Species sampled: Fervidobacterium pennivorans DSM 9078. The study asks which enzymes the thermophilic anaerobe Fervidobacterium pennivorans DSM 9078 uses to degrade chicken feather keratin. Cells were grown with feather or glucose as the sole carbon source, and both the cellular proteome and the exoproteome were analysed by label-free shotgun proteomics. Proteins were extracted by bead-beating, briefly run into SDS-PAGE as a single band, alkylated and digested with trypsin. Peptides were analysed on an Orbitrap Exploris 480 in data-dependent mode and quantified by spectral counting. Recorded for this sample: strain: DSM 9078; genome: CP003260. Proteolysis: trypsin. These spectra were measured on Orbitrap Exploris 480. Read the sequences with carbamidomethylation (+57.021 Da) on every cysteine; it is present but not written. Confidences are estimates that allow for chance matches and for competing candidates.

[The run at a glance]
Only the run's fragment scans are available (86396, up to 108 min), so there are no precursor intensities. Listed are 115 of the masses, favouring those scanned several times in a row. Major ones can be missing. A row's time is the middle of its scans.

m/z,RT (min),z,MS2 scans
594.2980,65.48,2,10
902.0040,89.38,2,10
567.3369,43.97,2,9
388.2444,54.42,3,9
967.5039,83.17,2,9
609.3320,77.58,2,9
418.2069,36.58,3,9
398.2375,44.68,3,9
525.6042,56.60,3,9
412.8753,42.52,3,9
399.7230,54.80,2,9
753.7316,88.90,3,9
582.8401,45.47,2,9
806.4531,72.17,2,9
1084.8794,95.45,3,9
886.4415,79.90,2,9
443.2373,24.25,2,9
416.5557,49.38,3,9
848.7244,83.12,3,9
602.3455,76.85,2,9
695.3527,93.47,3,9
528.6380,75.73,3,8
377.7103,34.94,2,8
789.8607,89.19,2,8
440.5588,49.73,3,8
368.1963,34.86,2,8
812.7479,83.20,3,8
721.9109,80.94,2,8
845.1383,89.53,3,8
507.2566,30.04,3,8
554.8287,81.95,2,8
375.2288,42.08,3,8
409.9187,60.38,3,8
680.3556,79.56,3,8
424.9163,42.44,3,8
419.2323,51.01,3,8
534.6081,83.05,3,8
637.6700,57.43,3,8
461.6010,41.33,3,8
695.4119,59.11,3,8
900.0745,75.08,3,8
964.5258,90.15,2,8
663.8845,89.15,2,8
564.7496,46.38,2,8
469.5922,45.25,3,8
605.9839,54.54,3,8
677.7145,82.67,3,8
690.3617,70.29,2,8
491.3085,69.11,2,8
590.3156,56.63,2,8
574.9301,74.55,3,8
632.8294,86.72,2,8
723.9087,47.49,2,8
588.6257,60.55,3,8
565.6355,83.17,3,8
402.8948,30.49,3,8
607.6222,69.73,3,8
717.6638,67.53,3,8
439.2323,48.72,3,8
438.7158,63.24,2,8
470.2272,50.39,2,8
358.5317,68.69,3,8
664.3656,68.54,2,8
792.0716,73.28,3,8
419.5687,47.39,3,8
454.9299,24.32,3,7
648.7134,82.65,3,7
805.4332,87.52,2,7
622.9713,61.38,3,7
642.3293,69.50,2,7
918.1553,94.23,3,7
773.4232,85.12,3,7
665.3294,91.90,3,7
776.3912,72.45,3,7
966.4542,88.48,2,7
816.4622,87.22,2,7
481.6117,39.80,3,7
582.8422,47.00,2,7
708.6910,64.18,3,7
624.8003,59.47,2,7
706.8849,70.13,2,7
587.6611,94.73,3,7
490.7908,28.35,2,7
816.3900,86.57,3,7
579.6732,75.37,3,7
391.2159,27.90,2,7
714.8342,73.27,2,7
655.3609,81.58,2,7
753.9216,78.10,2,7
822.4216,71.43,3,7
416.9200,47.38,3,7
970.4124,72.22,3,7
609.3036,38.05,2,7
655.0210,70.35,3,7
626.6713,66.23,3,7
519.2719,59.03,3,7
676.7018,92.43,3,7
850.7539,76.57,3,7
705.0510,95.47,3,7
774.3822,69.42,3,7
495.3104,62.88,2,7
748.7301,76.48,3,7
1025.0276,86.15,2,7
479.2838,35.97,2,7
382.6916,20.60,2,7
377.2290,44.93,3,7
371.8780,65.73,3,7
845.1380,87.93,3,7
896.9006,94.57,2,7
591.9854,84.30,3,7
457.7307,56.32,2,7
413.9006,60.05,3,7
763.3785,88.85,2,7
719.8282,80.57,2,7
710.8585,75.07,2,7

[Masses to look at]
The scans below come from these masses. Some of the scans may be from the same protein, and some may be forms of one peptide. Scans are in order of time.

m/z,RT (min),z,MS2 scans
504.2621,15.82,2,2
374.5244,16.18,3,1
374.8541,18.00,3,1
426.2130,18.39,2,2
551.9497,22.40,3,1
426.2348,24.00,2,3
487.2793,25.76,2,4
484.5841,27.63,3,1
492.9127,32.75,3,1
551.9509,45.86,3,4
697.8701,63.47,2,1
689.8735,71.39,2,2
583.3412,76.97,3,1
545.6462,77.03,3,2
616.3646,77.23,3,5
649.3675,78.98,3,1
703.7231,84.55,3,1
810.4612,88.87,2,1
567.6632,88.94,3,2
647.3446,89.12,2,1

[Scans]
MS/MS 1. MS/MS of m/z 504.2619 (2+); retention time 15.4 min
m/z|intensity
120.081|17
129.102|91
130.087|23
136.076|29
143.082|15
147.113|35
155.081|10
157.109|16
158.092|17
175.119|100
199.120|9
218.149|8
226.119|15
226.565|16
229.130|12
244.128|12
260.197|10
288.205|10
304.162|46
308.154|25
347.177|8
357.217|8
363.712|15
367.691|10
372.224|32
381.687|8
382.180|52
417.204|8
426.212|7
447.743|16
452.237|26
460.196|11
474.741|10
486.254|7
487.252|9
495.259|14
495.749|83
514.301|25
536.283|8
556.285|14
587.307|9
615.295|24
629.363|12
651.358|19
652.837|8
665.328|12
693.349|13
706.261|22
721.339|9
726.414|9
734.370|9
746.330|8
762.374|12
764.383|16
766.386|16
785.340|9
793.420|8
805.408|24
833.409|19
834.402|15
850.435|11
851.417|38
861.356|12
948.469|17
Peak annotations: 175.119 -> y1; 556.285 -> y4; 693.349 -> y5; 347.177 -> y5++; 764.383 -> y6; 851.417 -> y7; 426.212 -> y7++; 452.237 -> b4; 615.295 -> b5; 308.154 -> b5++; 762.374 -> b6; 381.687 -> b6++; 833.409 -> b7; 417.204 -> b7++; 157.109 -> y1-H2O; 158.092 -> y1-NH3; 229.130 -> y2-NH3; 587.307 -> a5; 734.370 -> a6; 805.408 -> a7; 495.259 -> precursor-H2O++; 495.749 -> precursor-NH3++; 120.081 -> imm. F; 136.076 -> imm. Y
Interpretation: RSAHYFAR, probability 99%
Protein: S-adenosylmethionine synthase (metK, H9UAG0)

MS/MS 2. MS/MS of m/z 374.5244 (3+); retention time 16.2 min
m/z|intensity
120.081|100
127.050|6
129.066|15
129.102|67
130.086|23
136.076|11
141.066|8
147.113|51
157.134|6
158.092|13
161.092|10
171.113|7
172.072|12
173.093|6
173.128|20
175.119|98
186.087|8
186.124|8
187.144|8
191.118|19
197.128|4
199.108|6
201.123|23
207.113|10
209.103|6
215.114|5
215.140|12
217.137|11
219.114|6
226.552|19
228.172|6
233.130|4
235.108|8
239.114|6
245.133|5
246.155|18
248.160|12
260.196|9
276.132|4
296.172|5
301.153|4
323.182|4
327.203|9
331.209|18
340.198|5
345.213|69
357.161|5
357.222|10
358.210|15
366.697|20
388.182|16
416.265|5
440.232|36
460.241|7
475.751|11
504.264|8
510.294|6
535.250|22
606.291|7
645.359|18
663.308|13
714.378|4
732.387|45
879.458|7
Peak annotations: 147.113 -> y1; 248.160 -> y2; 345.213 -> y3; 460.241 -> y4; 645.359 -> y6; 323.182 -> y6++; 732.387 -> y7; 366.697 -> y7++; 879.458 -> y8; 440.232 -> y8++; 475.751 -> y9++; 504.264 -> y10++; 172.072 -> b3; 129.102 -> y1-H2O; 130.086 -> y1-NH3; 327.203 -> y3-H2O; 714.378 -> y7-H2O; 129.066 -> GA internal; 171.113 -> PT-CO internal; 186.087 -> GGA internal; 186.124 -> GK internal; 191.118 -> AF-CO internal; 199.108 -> PT internal; 207.113 -> FS-CO internal; 219.114 -> AF internal; 235.108 -> FS internal; 276.132 -> GAF internal; 301.153 -> GKD internal; 388.182 -> SGKD internal; 120.081 -> imm. F
Interpretation: GGGAFSGKDPTK, probability 99%
Protein: S-adenosylmethionine synthase (metK, H9UAG0)

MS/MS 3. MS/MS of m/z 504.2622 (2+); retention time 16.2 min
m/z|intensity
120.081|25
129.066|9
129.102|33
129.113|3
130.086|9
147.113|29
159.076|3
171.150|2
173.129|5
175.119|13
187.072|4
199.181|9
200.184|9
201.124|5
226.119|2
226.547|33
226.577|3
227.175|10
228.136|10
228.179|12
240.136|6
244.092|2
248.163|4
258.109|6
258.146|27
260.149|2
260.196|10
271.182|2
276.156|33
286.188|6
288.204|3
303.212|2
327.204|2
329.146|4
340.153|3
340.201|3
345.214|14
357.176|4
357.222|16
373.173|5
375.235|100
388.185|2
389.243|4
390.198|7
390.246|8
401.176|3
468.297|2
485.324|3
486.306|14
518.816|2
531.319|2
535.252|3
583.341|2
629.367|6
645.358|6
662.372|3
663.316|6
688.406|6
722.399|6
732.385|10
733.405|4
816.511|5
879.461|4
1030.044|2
Compared with scan 2, this peptide measures about 114.04 Da lighter. Shared peaks include scan 2's y1, y2, y3, y6, y7 and y8.
Peak annotations: 147.113 -> y1; 248.163 -> y2; 345.214 -> y3; 645.358 -> y6; 732.385 -> y7; 879.461 -> y8; 129.066 -> b2; 663.316 -> b7; 129.102 -> y1-H2O; 130.086 -> y1-NH3; 327.204 -> y3-H2O; 120.081 -> imm. F
Interpretation: GAFSGKDPTK, probability 99%
Protein: S-adenosylmethionine synthase (metK, H9UAG0)

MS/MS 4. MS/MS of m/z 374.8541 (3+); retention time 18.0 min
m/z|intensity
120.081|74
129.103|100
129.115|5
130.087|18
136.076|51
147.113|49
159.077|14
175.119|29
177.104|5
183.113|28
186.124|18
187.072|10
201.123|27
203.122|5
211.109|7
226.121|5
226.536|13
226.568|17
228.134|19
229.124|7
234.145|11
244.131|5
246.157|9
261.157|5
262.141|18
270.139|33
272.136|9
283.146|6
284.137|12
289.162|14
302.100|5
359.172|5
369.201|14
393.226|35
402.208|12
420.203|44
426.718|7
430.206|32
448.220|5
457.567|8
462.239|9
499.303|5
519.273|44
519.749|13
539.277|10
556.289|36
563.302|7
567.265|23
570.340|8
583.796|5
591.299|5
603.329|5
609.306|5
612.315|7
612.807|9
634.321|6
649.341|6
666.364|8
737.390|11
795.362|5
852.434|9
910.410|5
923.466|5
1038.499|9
Compared with scan 1, the neutral mass is about 115.03 Da heavier. Shared peaks include scan 1's y1 and y4. Shifted by that mass: scan 1's b4 to 567.265 (b5 here).
Peak annotations: 175.119 -> y1; 246.157 -> y2; 393.226 -> y3; 556.289 -> y4; 272.136 -> b2; 359.172 -> b3; 430.206 -> b4; 567.265 -> b5; 284.137 -> b5++; 402.208 -> a4; 120.081 -> imm. F; 129.115 -> imm. R; 136.076 -> imm. Y
Interpretation: DRSAHYFAR, probability 99%
Protein: S-adenosylmethionine synthase (metK, H9UAG0)

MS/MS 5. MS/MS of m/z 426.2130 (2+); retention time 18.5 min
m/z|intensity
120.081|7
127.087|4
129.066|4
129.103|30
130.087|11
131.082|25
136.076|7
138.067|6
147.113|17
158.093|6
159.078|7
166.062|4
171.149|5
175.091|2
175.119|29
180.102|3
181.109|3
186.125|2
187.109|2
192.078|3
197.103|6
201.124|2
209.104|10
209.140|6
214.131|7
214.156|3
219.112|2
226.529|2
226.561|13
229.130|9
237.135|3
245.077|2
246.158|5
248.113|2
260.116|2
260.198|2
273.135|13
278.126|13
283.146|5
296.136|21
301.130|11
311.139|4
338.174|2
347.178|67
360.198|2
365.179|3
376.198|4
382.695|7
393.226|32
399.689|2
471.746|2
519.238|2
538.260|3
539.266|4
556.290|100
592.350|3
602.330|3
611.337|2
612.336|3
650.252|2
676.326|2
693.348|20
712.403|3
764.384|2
Relative to scan 1, this peptide measures about 156.10 Da lighter. Recurring here: that scan's y1, y4, y5, y5++ and y6. Shifted by that mass: that scan's b4 to 296.136 (b3 here).
Peak annotations: 175.119 -> y1; 246.158 -> y2; 393.226 -> y3; 556.290 -> y4; 693.348 -> y5; 347.178 -> y5++; 764.384 -> y6; 382.695 -> y6++; 159.078 -> b2; 296.136 -> b3; 158.093 -> y1-NH3; 229.130 -> y2-NH3; 376.198 -> y3-NH3; 539.266 -> y4-NH3; 676.326 -> y5-NH3; 278.126 -> b3-H2O; 131.082 -> a2; 181.109 -> AH-CO internal; 209.104 -> AH internal; 219.112 -> FA internal; 273.135 -> HY-CO internal; 283.146 -> YF-CO internal; 301.130 -> HY internal; 311.139 -> YF internal; 519.238 -> AHYF internal; 120.081 -> imm. F; 136.076 -> imm. Y
Interpretation: SAHYFAR, probability 99%
Protein: S-adenosylmethionine synthase (metK, H9UAG0)

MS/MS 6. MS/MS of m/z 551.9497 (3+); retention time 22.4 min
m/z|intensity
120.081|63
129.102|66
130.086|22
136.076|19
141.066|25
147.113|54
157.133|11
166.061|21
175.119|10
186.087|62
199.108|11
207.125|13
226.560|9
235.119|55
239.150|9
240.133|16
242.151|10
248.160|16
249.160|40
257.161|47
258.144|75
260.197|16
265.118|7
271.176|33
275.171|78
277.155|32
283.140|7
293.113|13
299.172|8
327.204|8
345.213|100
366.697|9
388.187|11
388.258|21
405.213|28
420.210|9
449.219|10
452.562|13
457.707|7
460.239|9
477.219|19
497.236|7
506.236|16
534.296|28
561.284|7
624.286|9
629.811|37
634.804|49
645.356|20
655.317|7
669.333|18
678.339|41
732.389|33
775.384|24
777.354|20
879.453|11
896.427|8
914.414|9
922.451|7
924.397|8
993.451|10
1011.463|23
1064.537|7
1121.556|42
Against scan 2, the neutral mass is about 532.28 Da heavier. The peaks in common include scan 2's y1, y2, y3, y4, y6, y7, y7++ and y8.
Peak annotations: 147.113 -> y1; 248.160 -> y2; 345.213 -> y3; 460.239 -> y4; 645.356 -> y6; 732.389 -> y7; 366.697 -> y7++; 879.453 -> y8; 1064.537 -> y11; 1121.556 -> y12; 561.284 -> y12++; 629.811 -> y13++; 678.339 -> y14++; 186.087 -> b3; 299.172 -> b4; 775.384 -> b10; 922.451 -> b11; 655.317 -> b15++; 129.102 -> y1-H2O; 130.086 -> y1-NH3; 327.204 -> y3-H2O; 669.333 -> y14-H2O++; 271.176 -> a4; 199.108 -> PT internal; 207.125 -> PH-CO internal; 235.119 -> PH internal; 242.151 -> GAI internal; 477.219 -> PHGGGA internal; 120.081 -> imm. F
Interpretation: GGAIPHGGGAFSGKDPTK, probability 99%
Protein: S-adenosylmethionine synthase (metK, H9UAG0)

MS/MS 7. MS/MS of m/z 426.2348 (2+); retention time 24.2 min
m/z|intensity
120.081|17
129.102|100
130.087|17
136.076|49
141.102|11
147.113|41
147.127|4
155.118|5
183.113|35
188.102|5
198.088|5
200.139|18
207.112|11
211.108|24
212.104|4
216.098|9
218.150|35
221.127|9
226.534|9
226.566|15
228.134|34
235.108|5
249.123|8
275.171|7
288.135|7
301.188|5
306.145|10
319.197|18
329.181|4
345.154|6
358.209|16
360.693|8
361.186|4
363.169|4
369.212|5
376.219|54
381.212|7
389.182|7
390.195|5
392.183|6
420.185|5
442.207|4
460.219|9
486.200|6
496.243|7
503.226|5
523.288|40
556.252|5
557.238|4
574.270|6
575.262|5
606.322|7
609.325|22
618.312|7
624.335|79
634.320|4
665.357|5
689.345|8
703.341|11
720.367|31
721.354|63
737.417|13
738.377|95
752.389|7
Peak annotations: 147.113 -> y1; 218.150 -> y2; 319.197 -> y3; 376.219 -> y4; 523.288 -> y5; 624.335 -> y6; 738.377 -> y7; 228.134 -> b2; 329.181 -> b3; 634.320 -> b6; 129.102 -> y1-H2O; 130.087 -> y1-NH3; 358.209 -> y4-H2O; 606.322 -> y6-H2O; 720.367 -> y7-H2O; 721.354 -> y7-NH3; 211.108 -> b2-NH3; 200.139 -> a2; 301.188 -> a3; 188.102 -> NT-CO internal; 198.088 -> NT-H2O internal; 216.098 -> NT internal; 221.127 -> TF-CO internal; 249.123 -> TF internal; 288.135 -> TFG-H2O internal; 306.145 -> TFG internal; 345.154 -> NTF-H2O internal; 363.169 -> NTF internal; 420.185 -> NTFG internal; 120.081 -> imm. F
Interpretation: INTFGTAK, probability 99%
Protein: S-adenosylmethionine synthase (metK, H9UAG0)

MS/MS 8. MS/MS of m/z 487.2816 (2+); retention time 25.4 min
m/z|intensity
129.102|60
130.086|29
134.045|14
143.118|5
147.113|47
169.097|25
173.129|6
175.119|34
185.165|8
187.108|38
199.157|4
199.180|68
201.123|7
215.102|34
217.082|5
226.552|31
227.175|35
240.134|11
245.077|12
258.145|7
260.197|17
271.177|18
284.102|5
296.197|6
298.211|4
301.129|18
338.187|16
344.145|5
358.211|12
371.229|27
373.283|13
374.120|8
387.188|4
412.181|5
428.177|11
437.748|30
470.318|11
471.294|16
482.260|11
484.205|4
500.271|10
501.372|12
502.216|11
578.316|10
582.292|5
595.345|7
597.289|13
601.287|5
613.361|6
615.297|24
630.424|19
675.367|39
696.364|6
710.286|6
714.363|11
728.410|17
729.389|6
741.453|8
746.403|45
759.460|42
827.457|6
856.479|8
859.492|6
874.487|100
Peak annotations: 147.113 -> y1; 260.197 -> y2; 373.283 -> y3; 501.372 -> y4; 630.424 -> y5; 759.460 -> y6; 874.487 -> y7; 437.748 -> y7++; 215.102 -> b2; 344.145 -> b3; 601.287 -> b5; 714.363 -> b6; 827.457 -> b7; 129.102 -> y1-H2O; 130.086 -> y1-NH3; 741.453 -> y6-H2O; 371.229 -> y6-H2O++; 856.479 -> y7-H2O; 696.364 -> b6-H2O; 187.108 -> a2; 217.082 -> DE-CO internal; 240.134 -> EK-H2O internal; 245.077 -> DE internal; 258.145 -> EK internal; 374.120 -> DEE internal; 387.188 -> EEK internal; 500.271 -> EEKL internal; 502.216 -> DEEK internal
Interpretation: VDEEKLLK, probability 99%
Protein: S-adenosylmethionine synthase (metK, H9UAG0)
Looks chimeric with: IIAPSSGTVK (2+, m/z 486.79): 227.175 -> b2; 298.211 -> b3; 578.316 -> y6; 675.367 -> y7; 746.403 -> y8; 859.492 -> y9

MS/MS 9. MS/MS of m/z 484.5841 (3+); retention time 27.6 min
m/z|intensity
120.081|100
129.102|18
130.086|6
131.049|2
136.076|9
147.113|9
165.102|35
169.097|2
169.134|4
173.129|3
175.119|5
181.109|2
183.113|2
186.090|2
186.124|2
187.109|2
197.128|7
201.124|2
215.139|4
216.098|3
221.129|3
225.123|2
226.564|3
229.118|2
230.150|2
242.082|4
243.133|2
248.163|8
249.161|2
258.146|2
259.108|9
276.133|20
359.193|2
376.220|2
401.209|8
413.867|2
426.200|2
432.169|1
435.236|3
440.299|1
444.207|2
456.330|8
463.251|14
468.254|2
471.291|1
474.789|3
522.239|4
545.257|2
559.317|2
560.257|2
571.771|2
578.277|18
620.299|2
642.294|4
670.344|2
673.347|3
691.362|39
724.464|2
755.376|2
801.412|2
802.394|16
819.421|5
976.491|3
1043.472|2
Peak annotations: 147.113 -> y1; 976.491 -> y9; 129.102 -> y1-H2O; 130.086 -> y1-NH3; 258.146 -> y2-H2O; 801.412 -> y7-NH3; 401.209 -> y7-NH3++; 120.081 -> imm. F
Interpretation: INTFGTAKVDEEK, probability 35%; alternatively something else, probability 65%
Protein: S-adenosylmethionine synthase (metK, H9UAG0), if the peptide is right

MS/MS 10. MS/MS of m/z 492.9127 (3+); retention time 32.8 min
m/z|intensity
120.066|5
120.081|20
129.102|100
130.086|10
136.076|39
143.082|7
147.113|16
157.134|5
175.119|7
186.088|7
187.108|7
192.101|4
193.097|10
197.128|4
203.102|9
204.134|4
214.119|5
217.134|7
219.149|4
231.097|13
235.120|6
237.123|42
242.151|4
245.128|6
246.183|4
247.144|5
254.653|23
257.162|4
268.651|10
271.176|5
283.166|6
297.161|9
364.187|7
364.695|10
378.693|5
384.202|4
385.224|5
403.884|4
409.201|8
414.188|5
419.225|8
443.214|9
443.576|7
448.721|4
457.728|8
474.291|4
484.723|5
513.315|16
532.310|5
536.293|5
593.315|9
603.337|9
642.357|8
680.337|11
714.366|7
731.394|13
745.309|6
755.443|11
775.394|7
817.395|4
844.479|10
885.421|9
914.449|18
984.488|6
Peak annotations: 147.113 -> y1; 204.134 -> y2; 680.337 -> y8; 817.395 -> y9; 409.201 -> y9++; 914.449 -> y10; 457.728 -> y10++; 129.102 -> y1-H2O; 130.086 -> y1-NH3; 187.108 -> y2-NH3; 448.721 -> y10-H2O++; 237.123 -> a2; 186.088 -> GGA internal; 242.151 -> GAI internal; 120.081 -> imm. F; 136.076 -> imm. Y
Interpretation: TYGGAIPHGGGAFSGK, probability 90%
Protein: S-adenosylmethionine synthase (metK, H9UAG0)

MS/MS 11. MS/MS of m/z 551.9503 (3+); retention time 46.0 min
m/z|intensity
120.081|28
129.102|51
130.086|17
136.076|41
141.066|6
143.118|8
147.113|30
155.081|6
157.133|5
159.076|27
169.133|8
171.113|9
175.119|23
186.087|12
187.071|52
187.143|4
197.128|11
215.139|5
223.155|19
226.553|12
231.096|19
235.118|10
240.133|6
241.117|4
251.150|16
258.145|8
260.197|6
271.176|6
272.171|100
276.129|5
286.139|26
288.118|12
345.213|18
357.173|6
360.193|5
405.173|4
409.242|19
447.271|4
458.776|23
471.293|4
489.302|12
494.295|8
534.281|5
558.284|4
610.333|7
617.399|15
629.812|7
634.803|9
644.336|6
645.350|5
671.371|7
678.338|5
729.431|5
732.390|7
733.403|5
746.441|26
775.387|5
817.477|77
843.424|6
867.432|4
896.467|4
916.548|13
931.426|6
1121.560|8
The same precursor as scan 6, but 24 min later. Shared peaks include that scan's b10, y1, y3, y6, y7, y12, y13++ and y14++.
Peak annotations: 147.113 -> y1; 345.213 -> y3; 645.350 -> y6; 732.390 -> y7; 1121.560 -> y12; 629.812 -> y13++; 678.338 -> y14++; 186.087 -> b3; 775.387 -> b10; 129.102 -> y1-H2O; 130.086 -> y1-NH3; 120.081 -> imm. F
Interpretation: GGAIPHGGGAFSGKDPTK, probability 99%
Protein: S-adenosylmethionine synthase (metK, H9UAG0)

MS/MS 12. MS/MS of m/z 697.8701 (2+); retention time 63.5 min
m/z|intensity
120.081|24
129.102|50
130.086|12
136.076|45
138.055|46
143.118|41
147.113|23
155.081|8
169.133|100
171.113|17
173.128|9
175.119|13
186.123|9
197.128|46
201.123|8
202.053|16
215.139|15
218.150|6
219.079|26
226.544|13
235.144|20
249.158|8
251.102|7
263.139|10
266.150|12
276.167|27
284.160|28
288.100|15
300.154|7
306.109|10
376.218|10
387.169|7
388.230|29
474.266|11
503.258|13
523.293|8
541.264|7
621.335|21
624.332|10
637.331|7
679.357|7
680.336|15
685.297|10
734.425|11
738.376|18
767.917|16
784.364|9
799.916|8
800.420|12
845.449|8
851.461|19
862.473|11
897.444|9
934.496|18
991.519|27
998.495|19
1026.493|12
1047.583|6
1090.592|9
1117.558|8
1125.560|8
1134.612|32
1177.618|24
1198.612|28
Against scan 7, the neutral mass is about 543.27 Da heavier. The peaks in common include that scan's y1, y2, y4, y6 and y7.
Peak annotations: 147.113 -> y1; 218.150 -> y2; 376.218 -> y4; 624.332 -> y6; 738.376 -> y7; 851.461 -> y8; 998.495 -> y9; 1198.612 -> y11; 197.128 -> b2; 284.160 -> b3; 129.102 -> y1-H2O; 130.086 -> y1-NH3; 201.123 -> y2-NH3; 934.496 -> y9-CH4SO; 1047.583 -> y10-CH4SO; 1134.612 -> y11-CH4SO; 266.150 -> b3-H2O; 169.133 -> a2; 120.081 -> imm. F
Interpretation: PVSIM[Oxidation]INTFGTAK, probability 99%
Protein: S-adenosylmethionine synthase (metK, H9UAG0)

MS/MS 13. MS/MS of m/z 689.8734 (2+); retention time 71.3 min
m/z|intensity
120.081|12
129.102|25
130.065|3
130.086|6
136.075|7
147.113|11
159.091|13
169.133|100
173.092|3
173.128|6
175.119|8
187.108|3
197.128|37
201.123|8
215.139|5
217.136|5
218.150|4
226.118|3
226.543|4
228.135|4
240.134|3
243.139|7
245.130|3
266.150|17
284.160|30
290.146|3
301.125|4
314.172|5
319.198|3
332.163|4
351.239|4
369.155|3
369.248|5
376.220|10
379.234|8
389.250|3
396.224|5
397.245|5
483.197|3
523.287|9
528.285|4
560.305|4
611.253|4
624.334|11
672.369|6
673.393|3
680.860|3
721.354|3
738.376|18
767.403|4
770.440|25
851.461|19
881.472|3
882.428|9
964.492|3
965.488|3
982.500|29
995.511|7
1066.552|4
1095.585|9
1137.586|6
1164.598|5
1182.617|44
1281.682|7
Relative to scan 12, this peptide measures about 15.99 Da lighter. The peaks in common include scan 12's b2, b3, y1, y2, y4, y6, y7 and y8. Moved by the same mass: scan 12's y9 to 982.500, y11 to 1182.617.
Peak annotations: 147.113 -> y1; 218.150 -> y2; 319.198 -> y3; 376.220 -> y4; 523.287 -> y5; 624.334 -> y6; 738.376 -> y7; 851.461 -> y8; 982.500 -> y9; 1095.585 -> y10; 1182.617 -> y11; 1281.682 -> y12; 197.128 -> b2; 284.160 -> b3; 397.245 -> b4; 528.285 -> b5; 129.102 -> y1-H2O; 130.086 -> y1-NH3; 201.123 -> y2-NH3; 721.354 -> y7-NH3; 964.492 -> y9-H2O; 1164.598 -> y11-H2O; 266.150 -> b3-H2O; 379.234 -> b4-H2O; 169.133 -> a2; 369.248 -> a4; 680.860 -> precursor-H2O++; 173.092 -> TA internal; 187.108 -> VS internal; 217.136 -> IM-CO internal; 228.135 -> IN internal; 245.130 -> IM internal; 332.163 -> SIM internal; 120.081 -> imm. F; 965.488 -> y9-H2O isotope
Interpretation: PVSIMINTFGTAK, probability 99%
Protein: S-adenosylmethionine synthase (metK, H9UAG0)

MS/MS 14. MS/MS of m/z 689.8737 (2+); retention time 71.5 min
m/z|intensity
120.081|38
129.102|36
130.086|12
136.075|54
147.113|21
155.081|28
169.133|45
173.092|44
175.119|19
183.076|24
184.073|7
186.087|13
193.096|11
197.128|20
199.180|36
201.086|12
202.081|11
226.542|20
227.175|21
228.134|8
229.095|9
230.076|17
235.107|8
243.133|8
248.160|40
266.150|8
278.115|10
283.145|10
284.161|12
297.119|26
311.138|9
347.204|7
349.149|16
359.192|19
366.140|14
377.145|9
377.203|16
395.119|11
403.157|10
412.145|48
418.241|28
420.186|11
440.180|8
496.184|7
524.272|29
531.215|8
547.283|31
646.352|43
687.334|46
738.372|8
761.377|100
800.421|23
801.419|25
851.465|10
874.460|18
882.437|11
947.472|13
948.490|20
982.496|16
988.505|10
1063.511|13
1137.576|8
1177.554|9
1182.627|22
The same precursor as scan 13 and at about the same time. The peaks in common include scan 13's b2, b3, y1, y7, y8, y9 and y11.
Peak annotations: 147.113 -> y1; 738.372 -> y7; 851.465 -> y8; 982.496 -> y9; 1182.627 -> y11; 197.128 -> b2; 284.161 -> b3; 129.102 -> y1-H2O; 130.086 -> y1-NH3; 359.192 -> y4-NH3; 266.150 -> b3-H2O; 169.133 -> a2; 120.081 -> imm. F
Interpretation: PVSIMINTFGTAK, probability 85%; alternatively something else, probability 15%
Protein: S-adenosylmethionine synthase (metK, H9UAG0)

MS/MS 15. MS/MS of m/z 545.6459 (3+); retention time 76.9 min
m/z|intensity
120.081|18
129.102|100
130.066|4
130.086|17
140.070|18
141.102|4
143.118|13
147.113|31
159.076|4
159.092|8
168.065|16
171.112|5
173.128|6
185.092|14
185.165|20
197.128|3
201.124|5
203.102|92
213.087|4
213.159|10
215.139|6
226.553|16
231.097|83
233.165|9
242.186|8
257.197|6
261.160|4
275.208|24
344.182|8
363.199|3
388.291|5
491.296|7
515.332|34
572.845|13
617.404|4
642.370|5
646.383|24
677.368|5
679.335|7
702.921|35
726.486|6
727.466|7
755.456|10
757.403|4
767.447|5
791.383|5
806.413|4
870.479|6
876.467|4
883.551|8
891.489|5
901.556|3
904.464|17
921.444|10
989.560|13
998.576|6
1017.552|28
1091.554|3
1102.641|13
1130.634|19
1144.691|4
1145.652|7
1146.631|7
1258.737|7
Peak annotations: 147.113 -> y1; 275.208 -> y2; 388.291 -> y3; 726.486 -> y7; 515.332 -> y9++; 1144.691 -> y10; 572.845 -> y10++; 646.383 -> y11++; 702.921 -> y12++; 767.447 -> y13++; 231.097 -> b2; 344.182 -> b3; 129.102 -> y1-H2O; 130.086 -> y1-NH3; 257.197 -> y2-H2O; 213.087 -> b2-H2O; 203.102 -> a2; 233.165 -> LF-CO internal; 242.186 -> IK internal; 261.160 -> LF internal; 120.081 -> imm. F
Interpretation: TELFDFRPGAIIKK, probability 99%
Protein: S-adenosylmethionine synthase (metK, H9UAG0)

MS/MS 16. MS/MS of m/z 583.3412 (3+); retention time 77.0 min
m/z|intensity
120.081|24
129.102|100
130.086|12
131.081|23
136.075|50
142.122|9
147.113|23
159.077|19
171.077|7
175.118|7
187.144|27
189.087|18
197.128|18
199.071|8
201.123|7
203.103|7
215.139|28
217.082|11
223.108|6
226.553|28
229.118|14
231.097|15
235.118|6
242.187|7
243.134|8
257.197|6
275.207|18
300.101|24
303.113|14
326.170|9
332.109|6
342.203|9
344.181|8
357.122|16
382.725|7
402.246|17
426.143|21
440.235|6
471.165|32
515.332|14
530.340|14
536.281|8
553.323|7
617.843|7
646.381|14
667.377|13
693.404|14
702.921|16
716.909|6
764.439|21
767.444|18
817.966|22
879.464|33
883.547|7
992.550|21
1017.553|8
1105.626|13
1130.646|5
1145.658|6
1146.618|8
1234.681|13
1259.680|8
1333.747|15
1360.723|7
Relative to scan 15, the neutral mass is about 113.09 Da heavier. Recurring here: scan 15's y1, y2, y9++, y11++, y12++ and y13++. Moved by the same mass: that scan's b2 to 344.181 (b3 here).
Peak annotations: 147.113 -> y1; 275.207 -> y2; 515.332 -> y9++; 646.381 -> y11++; 702.921 -> y12++; 767.444 -> y13++; 817.966 -> y14++; 215.139 -> b2; 344.181 -> b3; 1360.723 -> b12; 129.102 -> y1-H2O; 130.086 -> y1-NH3; 257.197 -> y2-H2O; 197.128 -> b2-H2O; 326.170 -> b3-H2O; 187.144 -> a2; 120.081 -> imm. F
Interpretation: ITELFDFRPGAIIKK, probability 99%
Protein: S-adenosylmethionine synthase (metK, H9UAG0)

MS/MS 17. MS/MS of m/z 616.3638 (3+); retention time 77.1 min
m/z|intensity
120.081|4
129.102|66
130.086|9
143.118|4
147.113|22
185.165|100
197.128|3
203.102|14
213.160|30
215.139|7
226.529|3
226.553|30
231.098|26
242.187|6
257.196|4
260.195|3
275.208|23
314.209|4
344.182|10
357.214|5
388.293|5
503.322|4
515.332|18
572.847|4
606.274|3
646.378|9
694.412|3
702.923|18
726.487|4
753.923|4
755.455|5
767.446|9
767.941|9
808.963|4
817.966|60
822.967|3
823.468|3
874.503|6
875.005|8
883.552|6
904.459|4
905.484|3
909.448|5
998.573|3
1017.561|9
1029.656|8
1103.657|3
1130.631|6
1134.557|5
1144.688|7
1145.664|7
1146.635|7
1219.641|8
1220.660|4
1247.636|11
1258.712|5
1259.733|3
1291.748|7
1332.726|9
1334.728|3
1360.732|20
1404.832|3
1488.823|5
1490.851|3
Compared with scan 16, this peptide measures about 99.07 Da heavier. Shared peaks include scan 16's y1, y2, y9++, y11++, y12++, y13++ and y14++. Moved by the same mass: that scan's b2 to 314.209 (b3 here).
Peak annotations: 147.113 -> y1; 275.208 -> y2; 388.293 -> y3; 726.487 -> y7; 1029.656 -> y9; 515.332 -> y9++; 1144.688 -> y10; 572.847 -> y10++; 1291.748 -> y11; 646.378 -> y11++; 1404.832 -> y12; 702.923 -> y12++; 767.446 -> y13++; 817.966 -> y14++; 874.503 -> y15++; 213.160 -> b2; 314.209 -> b3; 129.102 -> y1-H2O; 130.086 -> y1-NH3; 257.196 -> y2-H2O; 694.412 -> y12-NH3++; 808.963 -> y14-H2O++; 185.165 -> a2; 197.128 -> IT-H2O internal; 203.102 -> TE-CO internal; 215.139 -> IT internal; 231.098 -> TE internal; 242.187 -> IK internal; 344.182 -> ITE internal; 120.081 -> imm. F; 875.005 -> y15++ isotope
Interpretation: VITELFDFRPGAIIKK, probability 99%
Protein: S-adenosylmethionine synthase (metK, H9UAG0)

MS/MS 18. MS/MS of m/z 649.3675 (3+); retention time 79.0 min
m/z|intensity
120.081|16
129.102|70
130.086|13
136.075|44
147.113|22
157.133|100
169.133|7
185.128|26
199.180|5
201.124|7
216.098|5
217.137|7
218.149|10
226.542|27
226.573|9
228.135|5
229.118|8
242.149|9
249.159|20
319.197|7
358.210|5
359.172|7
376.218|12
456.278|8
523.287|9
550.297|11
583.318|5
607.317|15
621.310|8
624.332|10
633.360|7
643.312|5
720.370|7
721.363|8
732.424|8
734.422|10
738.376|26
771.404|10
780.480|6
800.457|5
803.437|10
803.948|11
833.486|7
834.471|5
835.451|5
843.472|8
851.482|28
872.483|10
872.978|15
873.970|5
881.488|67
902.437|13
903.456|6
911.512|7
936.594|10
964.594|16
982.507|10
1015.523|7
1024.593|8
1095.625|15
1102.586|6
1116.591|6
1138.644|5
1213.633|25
Relative to scan 14, this peptide measures about 567.35 Da heavier. Recurring here: that scan's y1, y7 and y9.
Peak annotations: 147.113 -> y1; 218.149 -> y2; 319.197 -> y3; 376.218 -> y4; 523.287 -> y5; 624.332 -> y6; 738.376 -> y7; 982.507 -> y9; 803.437 -> y15++; 881.488 -> y17++; 185.128 -> b2; 242.149 -> b3; 964.594 -> b10; 1095.625 -> b11; 129.102 -> y1-H2O; 130.086 -> y1-NH3; 201.124 -> y2-NH3; 358.210 -> y4-H2O; 720.370 -> y7-H2O; 872.483 -> y17-H2O++; 872.978 -> y17-NH3++; 834.471 -> b9-NH3; 157.133 -> a2; 936.594 -> a10; 216.098 -> NT internal; 228.135 -> IN internal; 359.172 -> MIN internal; 120.081 -> imm. F
Interpretation: AIGVARPVSIMINTFGTAK, probability 99%
Protein: S-adenosylmethionine synthase (metK, H9UAG0)

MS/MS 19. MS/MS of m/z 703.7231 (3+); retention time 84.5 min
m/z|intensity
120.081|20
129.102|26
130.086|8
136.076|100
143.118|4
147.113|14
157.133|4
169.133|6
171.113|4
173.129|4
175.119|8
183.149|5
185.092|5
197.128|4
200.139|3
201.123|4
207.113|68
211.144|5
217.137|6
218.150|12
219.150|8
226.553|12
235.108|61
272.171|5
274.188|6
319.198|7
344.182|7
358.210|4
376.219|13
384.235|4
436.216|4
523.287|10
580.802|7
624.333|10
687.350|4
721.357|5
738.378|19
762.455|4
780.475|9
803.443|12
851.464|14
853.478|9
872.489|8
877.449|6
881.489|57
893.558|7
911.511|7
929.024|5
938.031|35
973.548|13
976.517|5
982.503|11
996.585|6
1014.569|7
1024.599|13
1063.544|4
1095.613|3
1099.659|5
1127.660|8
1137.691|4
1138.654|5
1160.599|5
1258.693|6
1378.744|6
Against scan 18, this peptide measures about 163.07 Da heavier. Recurring here: that scan's y3, y4, y5, y6, y7, y9, y15++ and y17++. Shifted by that mass: that scan's b10 to 1127.660 (b11 here), b11 to 1258.693 (b12 here).
Peak annotations: 147.113 -> y1; 218.150 -> y2; 319.198 -> y3; 376.219 -> y4; 523.287 -> y5; 624.333 -> y6; 738.378 -> y7; 851.464 -> y8; 982.503 -> y9; 1378.744 -> y13; 803.443 -> y15++; 881.489 -> y17++; 938.031 -> y18++; 973.548 -> y19++; 235.108 -> b2; 1014.569 -> b10; 1127.660 -> b11; 1258.693 -> b12; 129.102 -> y1-H2O; 130.086 -> y1-NH3; 200.139 -> y2-H2O; 201.123 -> y2-NH3; 358.210 -> y4-H2O; 721.357 -> y7-NH3; 872.489 -> y17-H2O++; 929.024 -> y18-H2O++; 207.113 -> a2; 1099.659 -> a11; 143.118 -> IG-CO internal; 169.133 -> PV-CO internal; 171.113 -> IG internal; 197.128 -> PV internal; 384.235 -> GVAR internal; 120.081 -> imm. F; 136.076 -> imm. Y
Interpretation: YAIGVARPVSIMINTFGTAK, probability 99%
Protein: S-adenosylmethionine synthase (metK, H9UAG0)

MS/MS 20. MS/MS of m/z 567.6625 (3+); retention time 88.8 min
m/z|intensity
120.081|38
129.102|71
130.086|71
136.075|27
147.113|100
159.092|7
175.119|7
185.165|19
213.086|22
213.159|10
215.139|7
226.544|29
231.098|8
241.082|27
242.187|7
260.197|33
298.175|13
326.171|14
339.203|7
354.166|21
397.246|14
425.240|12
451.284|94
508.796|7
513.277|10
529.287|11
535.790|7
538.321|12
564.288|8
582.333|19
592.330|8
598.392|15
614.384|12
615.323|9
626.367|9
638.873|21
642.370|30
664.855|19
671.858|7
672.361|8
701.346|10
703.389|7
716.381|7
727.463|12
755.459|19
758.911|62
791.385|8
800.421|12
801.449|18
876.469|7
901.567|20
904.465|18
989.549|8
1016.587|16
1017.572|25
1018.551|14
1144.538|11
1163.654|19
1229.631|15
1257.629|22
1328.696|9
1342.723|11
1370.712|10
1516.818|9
Compared with scan 17, the neutral mass is about 146.10 Da lighter. Shared peaks include scan 17's b2 and y1. Shifted by that mass, divided by the ion's charge: that scan's y15++ to 801.449 (y14++ here).
Peak annotations: 147.113 -> y1; 260.197 -> y2; 598.392 -> y6; 901.567 -> y8; 451.284 -> y8++; 1016.587 -> y9; 508.796 -> y9++; 1163.654 -> y10; 582.333 -> y10++; 638.873 -> y11++; 703.389 -> y12++; 801.449 -> y14++; 213.159 -> b2; 425.240 -> b4; 538.321 -> b5; 800.421 -> b7; 1328.696 -> b12; 664.855 -> b12++; 129.102 -> y1-H2O; 130.086 -> y1-NH3; 242.187 -> y2-H2O; 185.165 -> a2; 397.246 -> a4; 213.086 -> T[Dehydrated]E internal; 326.171 -> IT[Dehydrated]E internal; 339.203 -> PGAI internal; 120.081 -> imm. F
Interpretation: VIT[Dehydrated]ELFDFRPGAIIK, probability 80%; alternatively VITE[Dehydrated]LFDFRPGAIIK, probability 10%
The doubt is over which residue is modified.
Protein: S-adenosylmethionine synthase (metK, H9UAG0)

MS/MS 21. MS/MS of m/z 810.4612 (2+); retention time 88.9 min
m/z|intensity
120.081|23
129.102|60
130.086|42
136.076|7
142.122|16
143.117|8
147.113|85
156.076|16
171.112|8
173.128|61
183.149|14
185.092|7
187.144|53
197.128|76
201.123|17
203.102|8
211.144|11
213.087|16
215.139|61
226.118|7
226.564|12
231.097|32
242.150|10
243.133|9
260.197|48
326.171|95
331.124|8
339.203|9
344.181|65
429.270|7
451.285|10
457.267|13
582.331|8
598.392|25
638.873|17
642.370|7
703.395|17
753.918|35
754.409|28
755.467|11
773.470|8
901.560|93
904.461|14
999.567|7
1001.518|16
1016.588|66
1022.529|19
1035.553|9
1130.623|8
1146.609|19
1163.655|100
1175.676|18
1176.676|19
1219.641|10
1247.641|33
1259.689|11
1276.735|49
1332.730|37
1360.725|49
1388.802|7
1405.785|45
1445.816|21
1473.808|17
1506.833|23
Compared with scan 16, the neutral mass is about 128.09 Da lighter. The peaks in common include that scan's b2, b3, b12 and y1. Shifted by that mass, divided by the ion's charge: that scan's y9++ to 451.285 (y8++ here), y11++ to 582.331 (y10++ here), y12++ to 638.873 (y11++ here), y13++ to 703.395 (y12++ here), y14++ to 753.918 (y13++ here).
Peak annotations: 147.113 -> y1; 260.197 -> y2; 598.392 -> y6; 901.560 -> y8; 451.285 -> y8++; 1016.588 -> y9; 1163.655 -> y10; 582.331 -> y10++; 1276.735 -> y11; 638.873 -> y11++; 1405.785 -> y12; 703.395 -> y12++; 1506.833 -> y13; 753.918 -> y13++; 215.139 -> b2; 344.181 -> b3; 457.267 -> b4; 1022.529 -> b8; 1247.641 -> b11; 1360.725 -> b12; 1473.808 -> b13; 129.102 -> y1-H2O; 130.086 -> y1-NH3; 999.567 -> y9-NH3; 197.128 -> b2-H2O; 326.171 -> b3-H2O; 187.144 -> a2; 429.270 -> a4; 1219.641 -> a11; 1332.730 -> a12; 1445.816 -> a13; 203.102 -> TE-CO internal; 213.087 -> TE-H2O internal; 226.118 -> PGA internal; 231.097 -> TE internal; 242.150 -> GAI internal; 243.133 -> EL internal; 339.203 -> PGAI internal; 120.081 -> imm. F
Interpretation: ITELFDFRPGAIIK, probability 99%
Protein: S-adenosylmethionine synthase (metK, H9UAG0)

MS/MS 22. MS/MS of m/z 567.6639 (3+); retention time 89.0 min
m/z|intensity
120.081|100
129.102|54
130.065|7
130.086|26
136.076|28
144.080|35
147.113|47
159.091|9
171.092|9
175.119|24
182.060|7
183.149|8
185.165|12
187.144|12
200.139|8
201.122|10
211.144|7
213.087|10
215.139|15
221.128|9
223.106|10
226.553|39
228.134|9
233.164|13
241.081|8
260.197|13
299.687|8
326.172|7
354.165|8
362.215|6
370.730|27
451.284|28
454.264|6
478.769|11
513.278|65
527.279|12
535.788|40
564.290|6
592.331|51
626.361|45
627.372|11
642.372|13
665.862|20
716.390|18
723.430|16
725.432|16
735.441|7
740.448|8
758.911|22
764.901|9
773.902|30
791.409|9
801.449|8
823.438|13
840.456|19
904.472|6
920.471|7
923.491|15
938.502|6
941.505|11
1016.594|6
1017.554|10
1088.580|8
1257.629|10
Peak annotations: 147.113 -> y1; 260.197 -> y2; 187.144 -> y3++; 451.284 -> y8++; 1016.594 -> y9; 801.449 -> y14++; 129.102 -> y1-H2O; 130.086 -> y1-NH3; 185.165 -> a2; 326.172 -> IT[Dehydrated]E internal; 120.081 -> imm. F
Interpretation: VIT[Dehydrated]ELFDFRPGAIIK, probability 20%; alternatively VITE[Dehydrated]LFDFRPGAIIK, probability 15%; alternatively something else, probability 65%
The doubt is over which residue is modified.
Protein: S-adenosylmethionine synthase (metK, H9UAG0), if the peptide is right

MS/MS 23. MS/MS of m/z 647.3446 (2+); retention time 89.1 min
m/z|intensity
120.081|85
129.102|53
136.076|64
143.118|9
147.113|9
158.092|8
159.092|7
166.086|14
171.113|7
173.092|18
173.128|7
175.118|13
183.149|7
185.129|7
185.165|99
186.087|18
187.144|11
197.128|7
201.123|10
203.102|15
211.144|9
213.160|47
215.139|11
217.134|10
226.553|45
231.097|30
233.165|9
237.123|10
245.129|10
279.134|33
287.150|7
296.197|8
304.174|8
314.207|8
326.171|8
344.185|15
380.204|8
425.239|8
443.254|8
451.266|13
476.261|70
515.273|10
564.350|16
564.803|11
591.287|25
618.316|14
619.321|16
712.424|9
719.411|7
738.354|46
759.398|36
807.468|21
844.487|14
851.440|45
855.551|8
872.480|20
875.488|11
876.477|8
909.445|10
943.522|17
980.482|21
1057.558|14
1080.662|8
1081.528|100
Compared with scan 17, this peptide measures about 553.39 Da lighter. The peaks in common include scan 17's b2 and b3. Shifted by that mass: that scan's y7 to 173.092 (y2 here), y9 to 476.261 (y4 here), y10 to 591.287 (y5 here), y11 to 738.354 (y6 here), y12 to 851.440 (y7 here).
Peak annotations: 173.092 -> y2; 476.261 -> y4; 591.287 -> y5; 738.354 -> y6; 851.440 -> y7; 980.482 -> y8; 1081.528 -> y9; 213.160 -> b2; 314.207 -> b3; 443.254 -> b4; 296.197 -> b3-H2O; 425.239 -> b4-H2O; 185.165 -> a2; 187.144 -> IT-CO internal; 197.128 -> IT-H2O internal; 203.102 -> TE-CO internal; 215.139 -> IT internal; 231.097 -> TE internal; 304.174 -> FR internal; 120.081 -> imm. F
Interpretation: VITELFDFRPG, probability 99%
Protein: S-adenosylmethionine synthase (metK, H9UAG0)

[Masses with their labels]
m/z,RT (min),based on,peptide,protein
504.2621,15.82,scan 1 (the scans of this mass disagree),RSAHYFAR,metK
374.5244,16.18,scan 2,GGGAFSGKDPTK,metK
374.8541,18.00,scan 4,DRSAHYFAR,metK
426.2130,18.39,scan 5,SAHYFAR,metK
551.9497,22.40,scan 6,GGAIPHGGGAFSGKDPTK,metK
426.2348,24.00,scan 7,INTFGTAK,metK
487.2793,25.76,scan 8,VDEEKLLK,metK
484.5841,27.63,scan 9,INTFGTAKVDEEK (only a guess),"metK, if the peptide is right"
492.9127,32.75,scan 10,TYGGAIPHGGGAFSGK,metK
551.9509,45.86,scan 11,GGAIPHGGGAFSGKDPTK,metK
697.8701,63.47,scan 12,PVSIM[Oxidation]INTFGTAK,metK
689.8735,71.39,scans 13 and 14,PVSIMINTFGTAK,metK
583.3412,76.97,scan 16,ITELFDFRPGAIIKK,metK
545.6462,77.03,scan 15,TELFDFRPGAIIKK,metK
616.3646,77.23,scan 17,VITELFDFRPGAIIKK,metK
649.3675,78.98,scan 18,AIGVARPVSIMINTFGTAK,metK
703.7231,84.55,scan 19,YAIGVARPVSIMINTFGTAK,metK
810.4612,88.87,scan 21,ITELFDFRPGAIIK,metK
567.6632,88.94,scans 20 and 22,VIT[Dehydrated]ELFDFRPGAIIK (site uncertain),metK
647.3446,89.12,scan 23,VITELFDFRPG,metK

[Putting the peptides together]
- Scans 1, 2, 3, 4, 5, 6, 7, 8, 10, 11, 12, 13, 14, 15, 16, 17, 18, 19, 20, 21 and 23: 18 peptides of S-adenosylmethionine synthase (metK, H9UAG0). These scans cover residues 262-281, 283-291 and 312-355 of its 396 residues. Scans 9 and 22 may belong here too.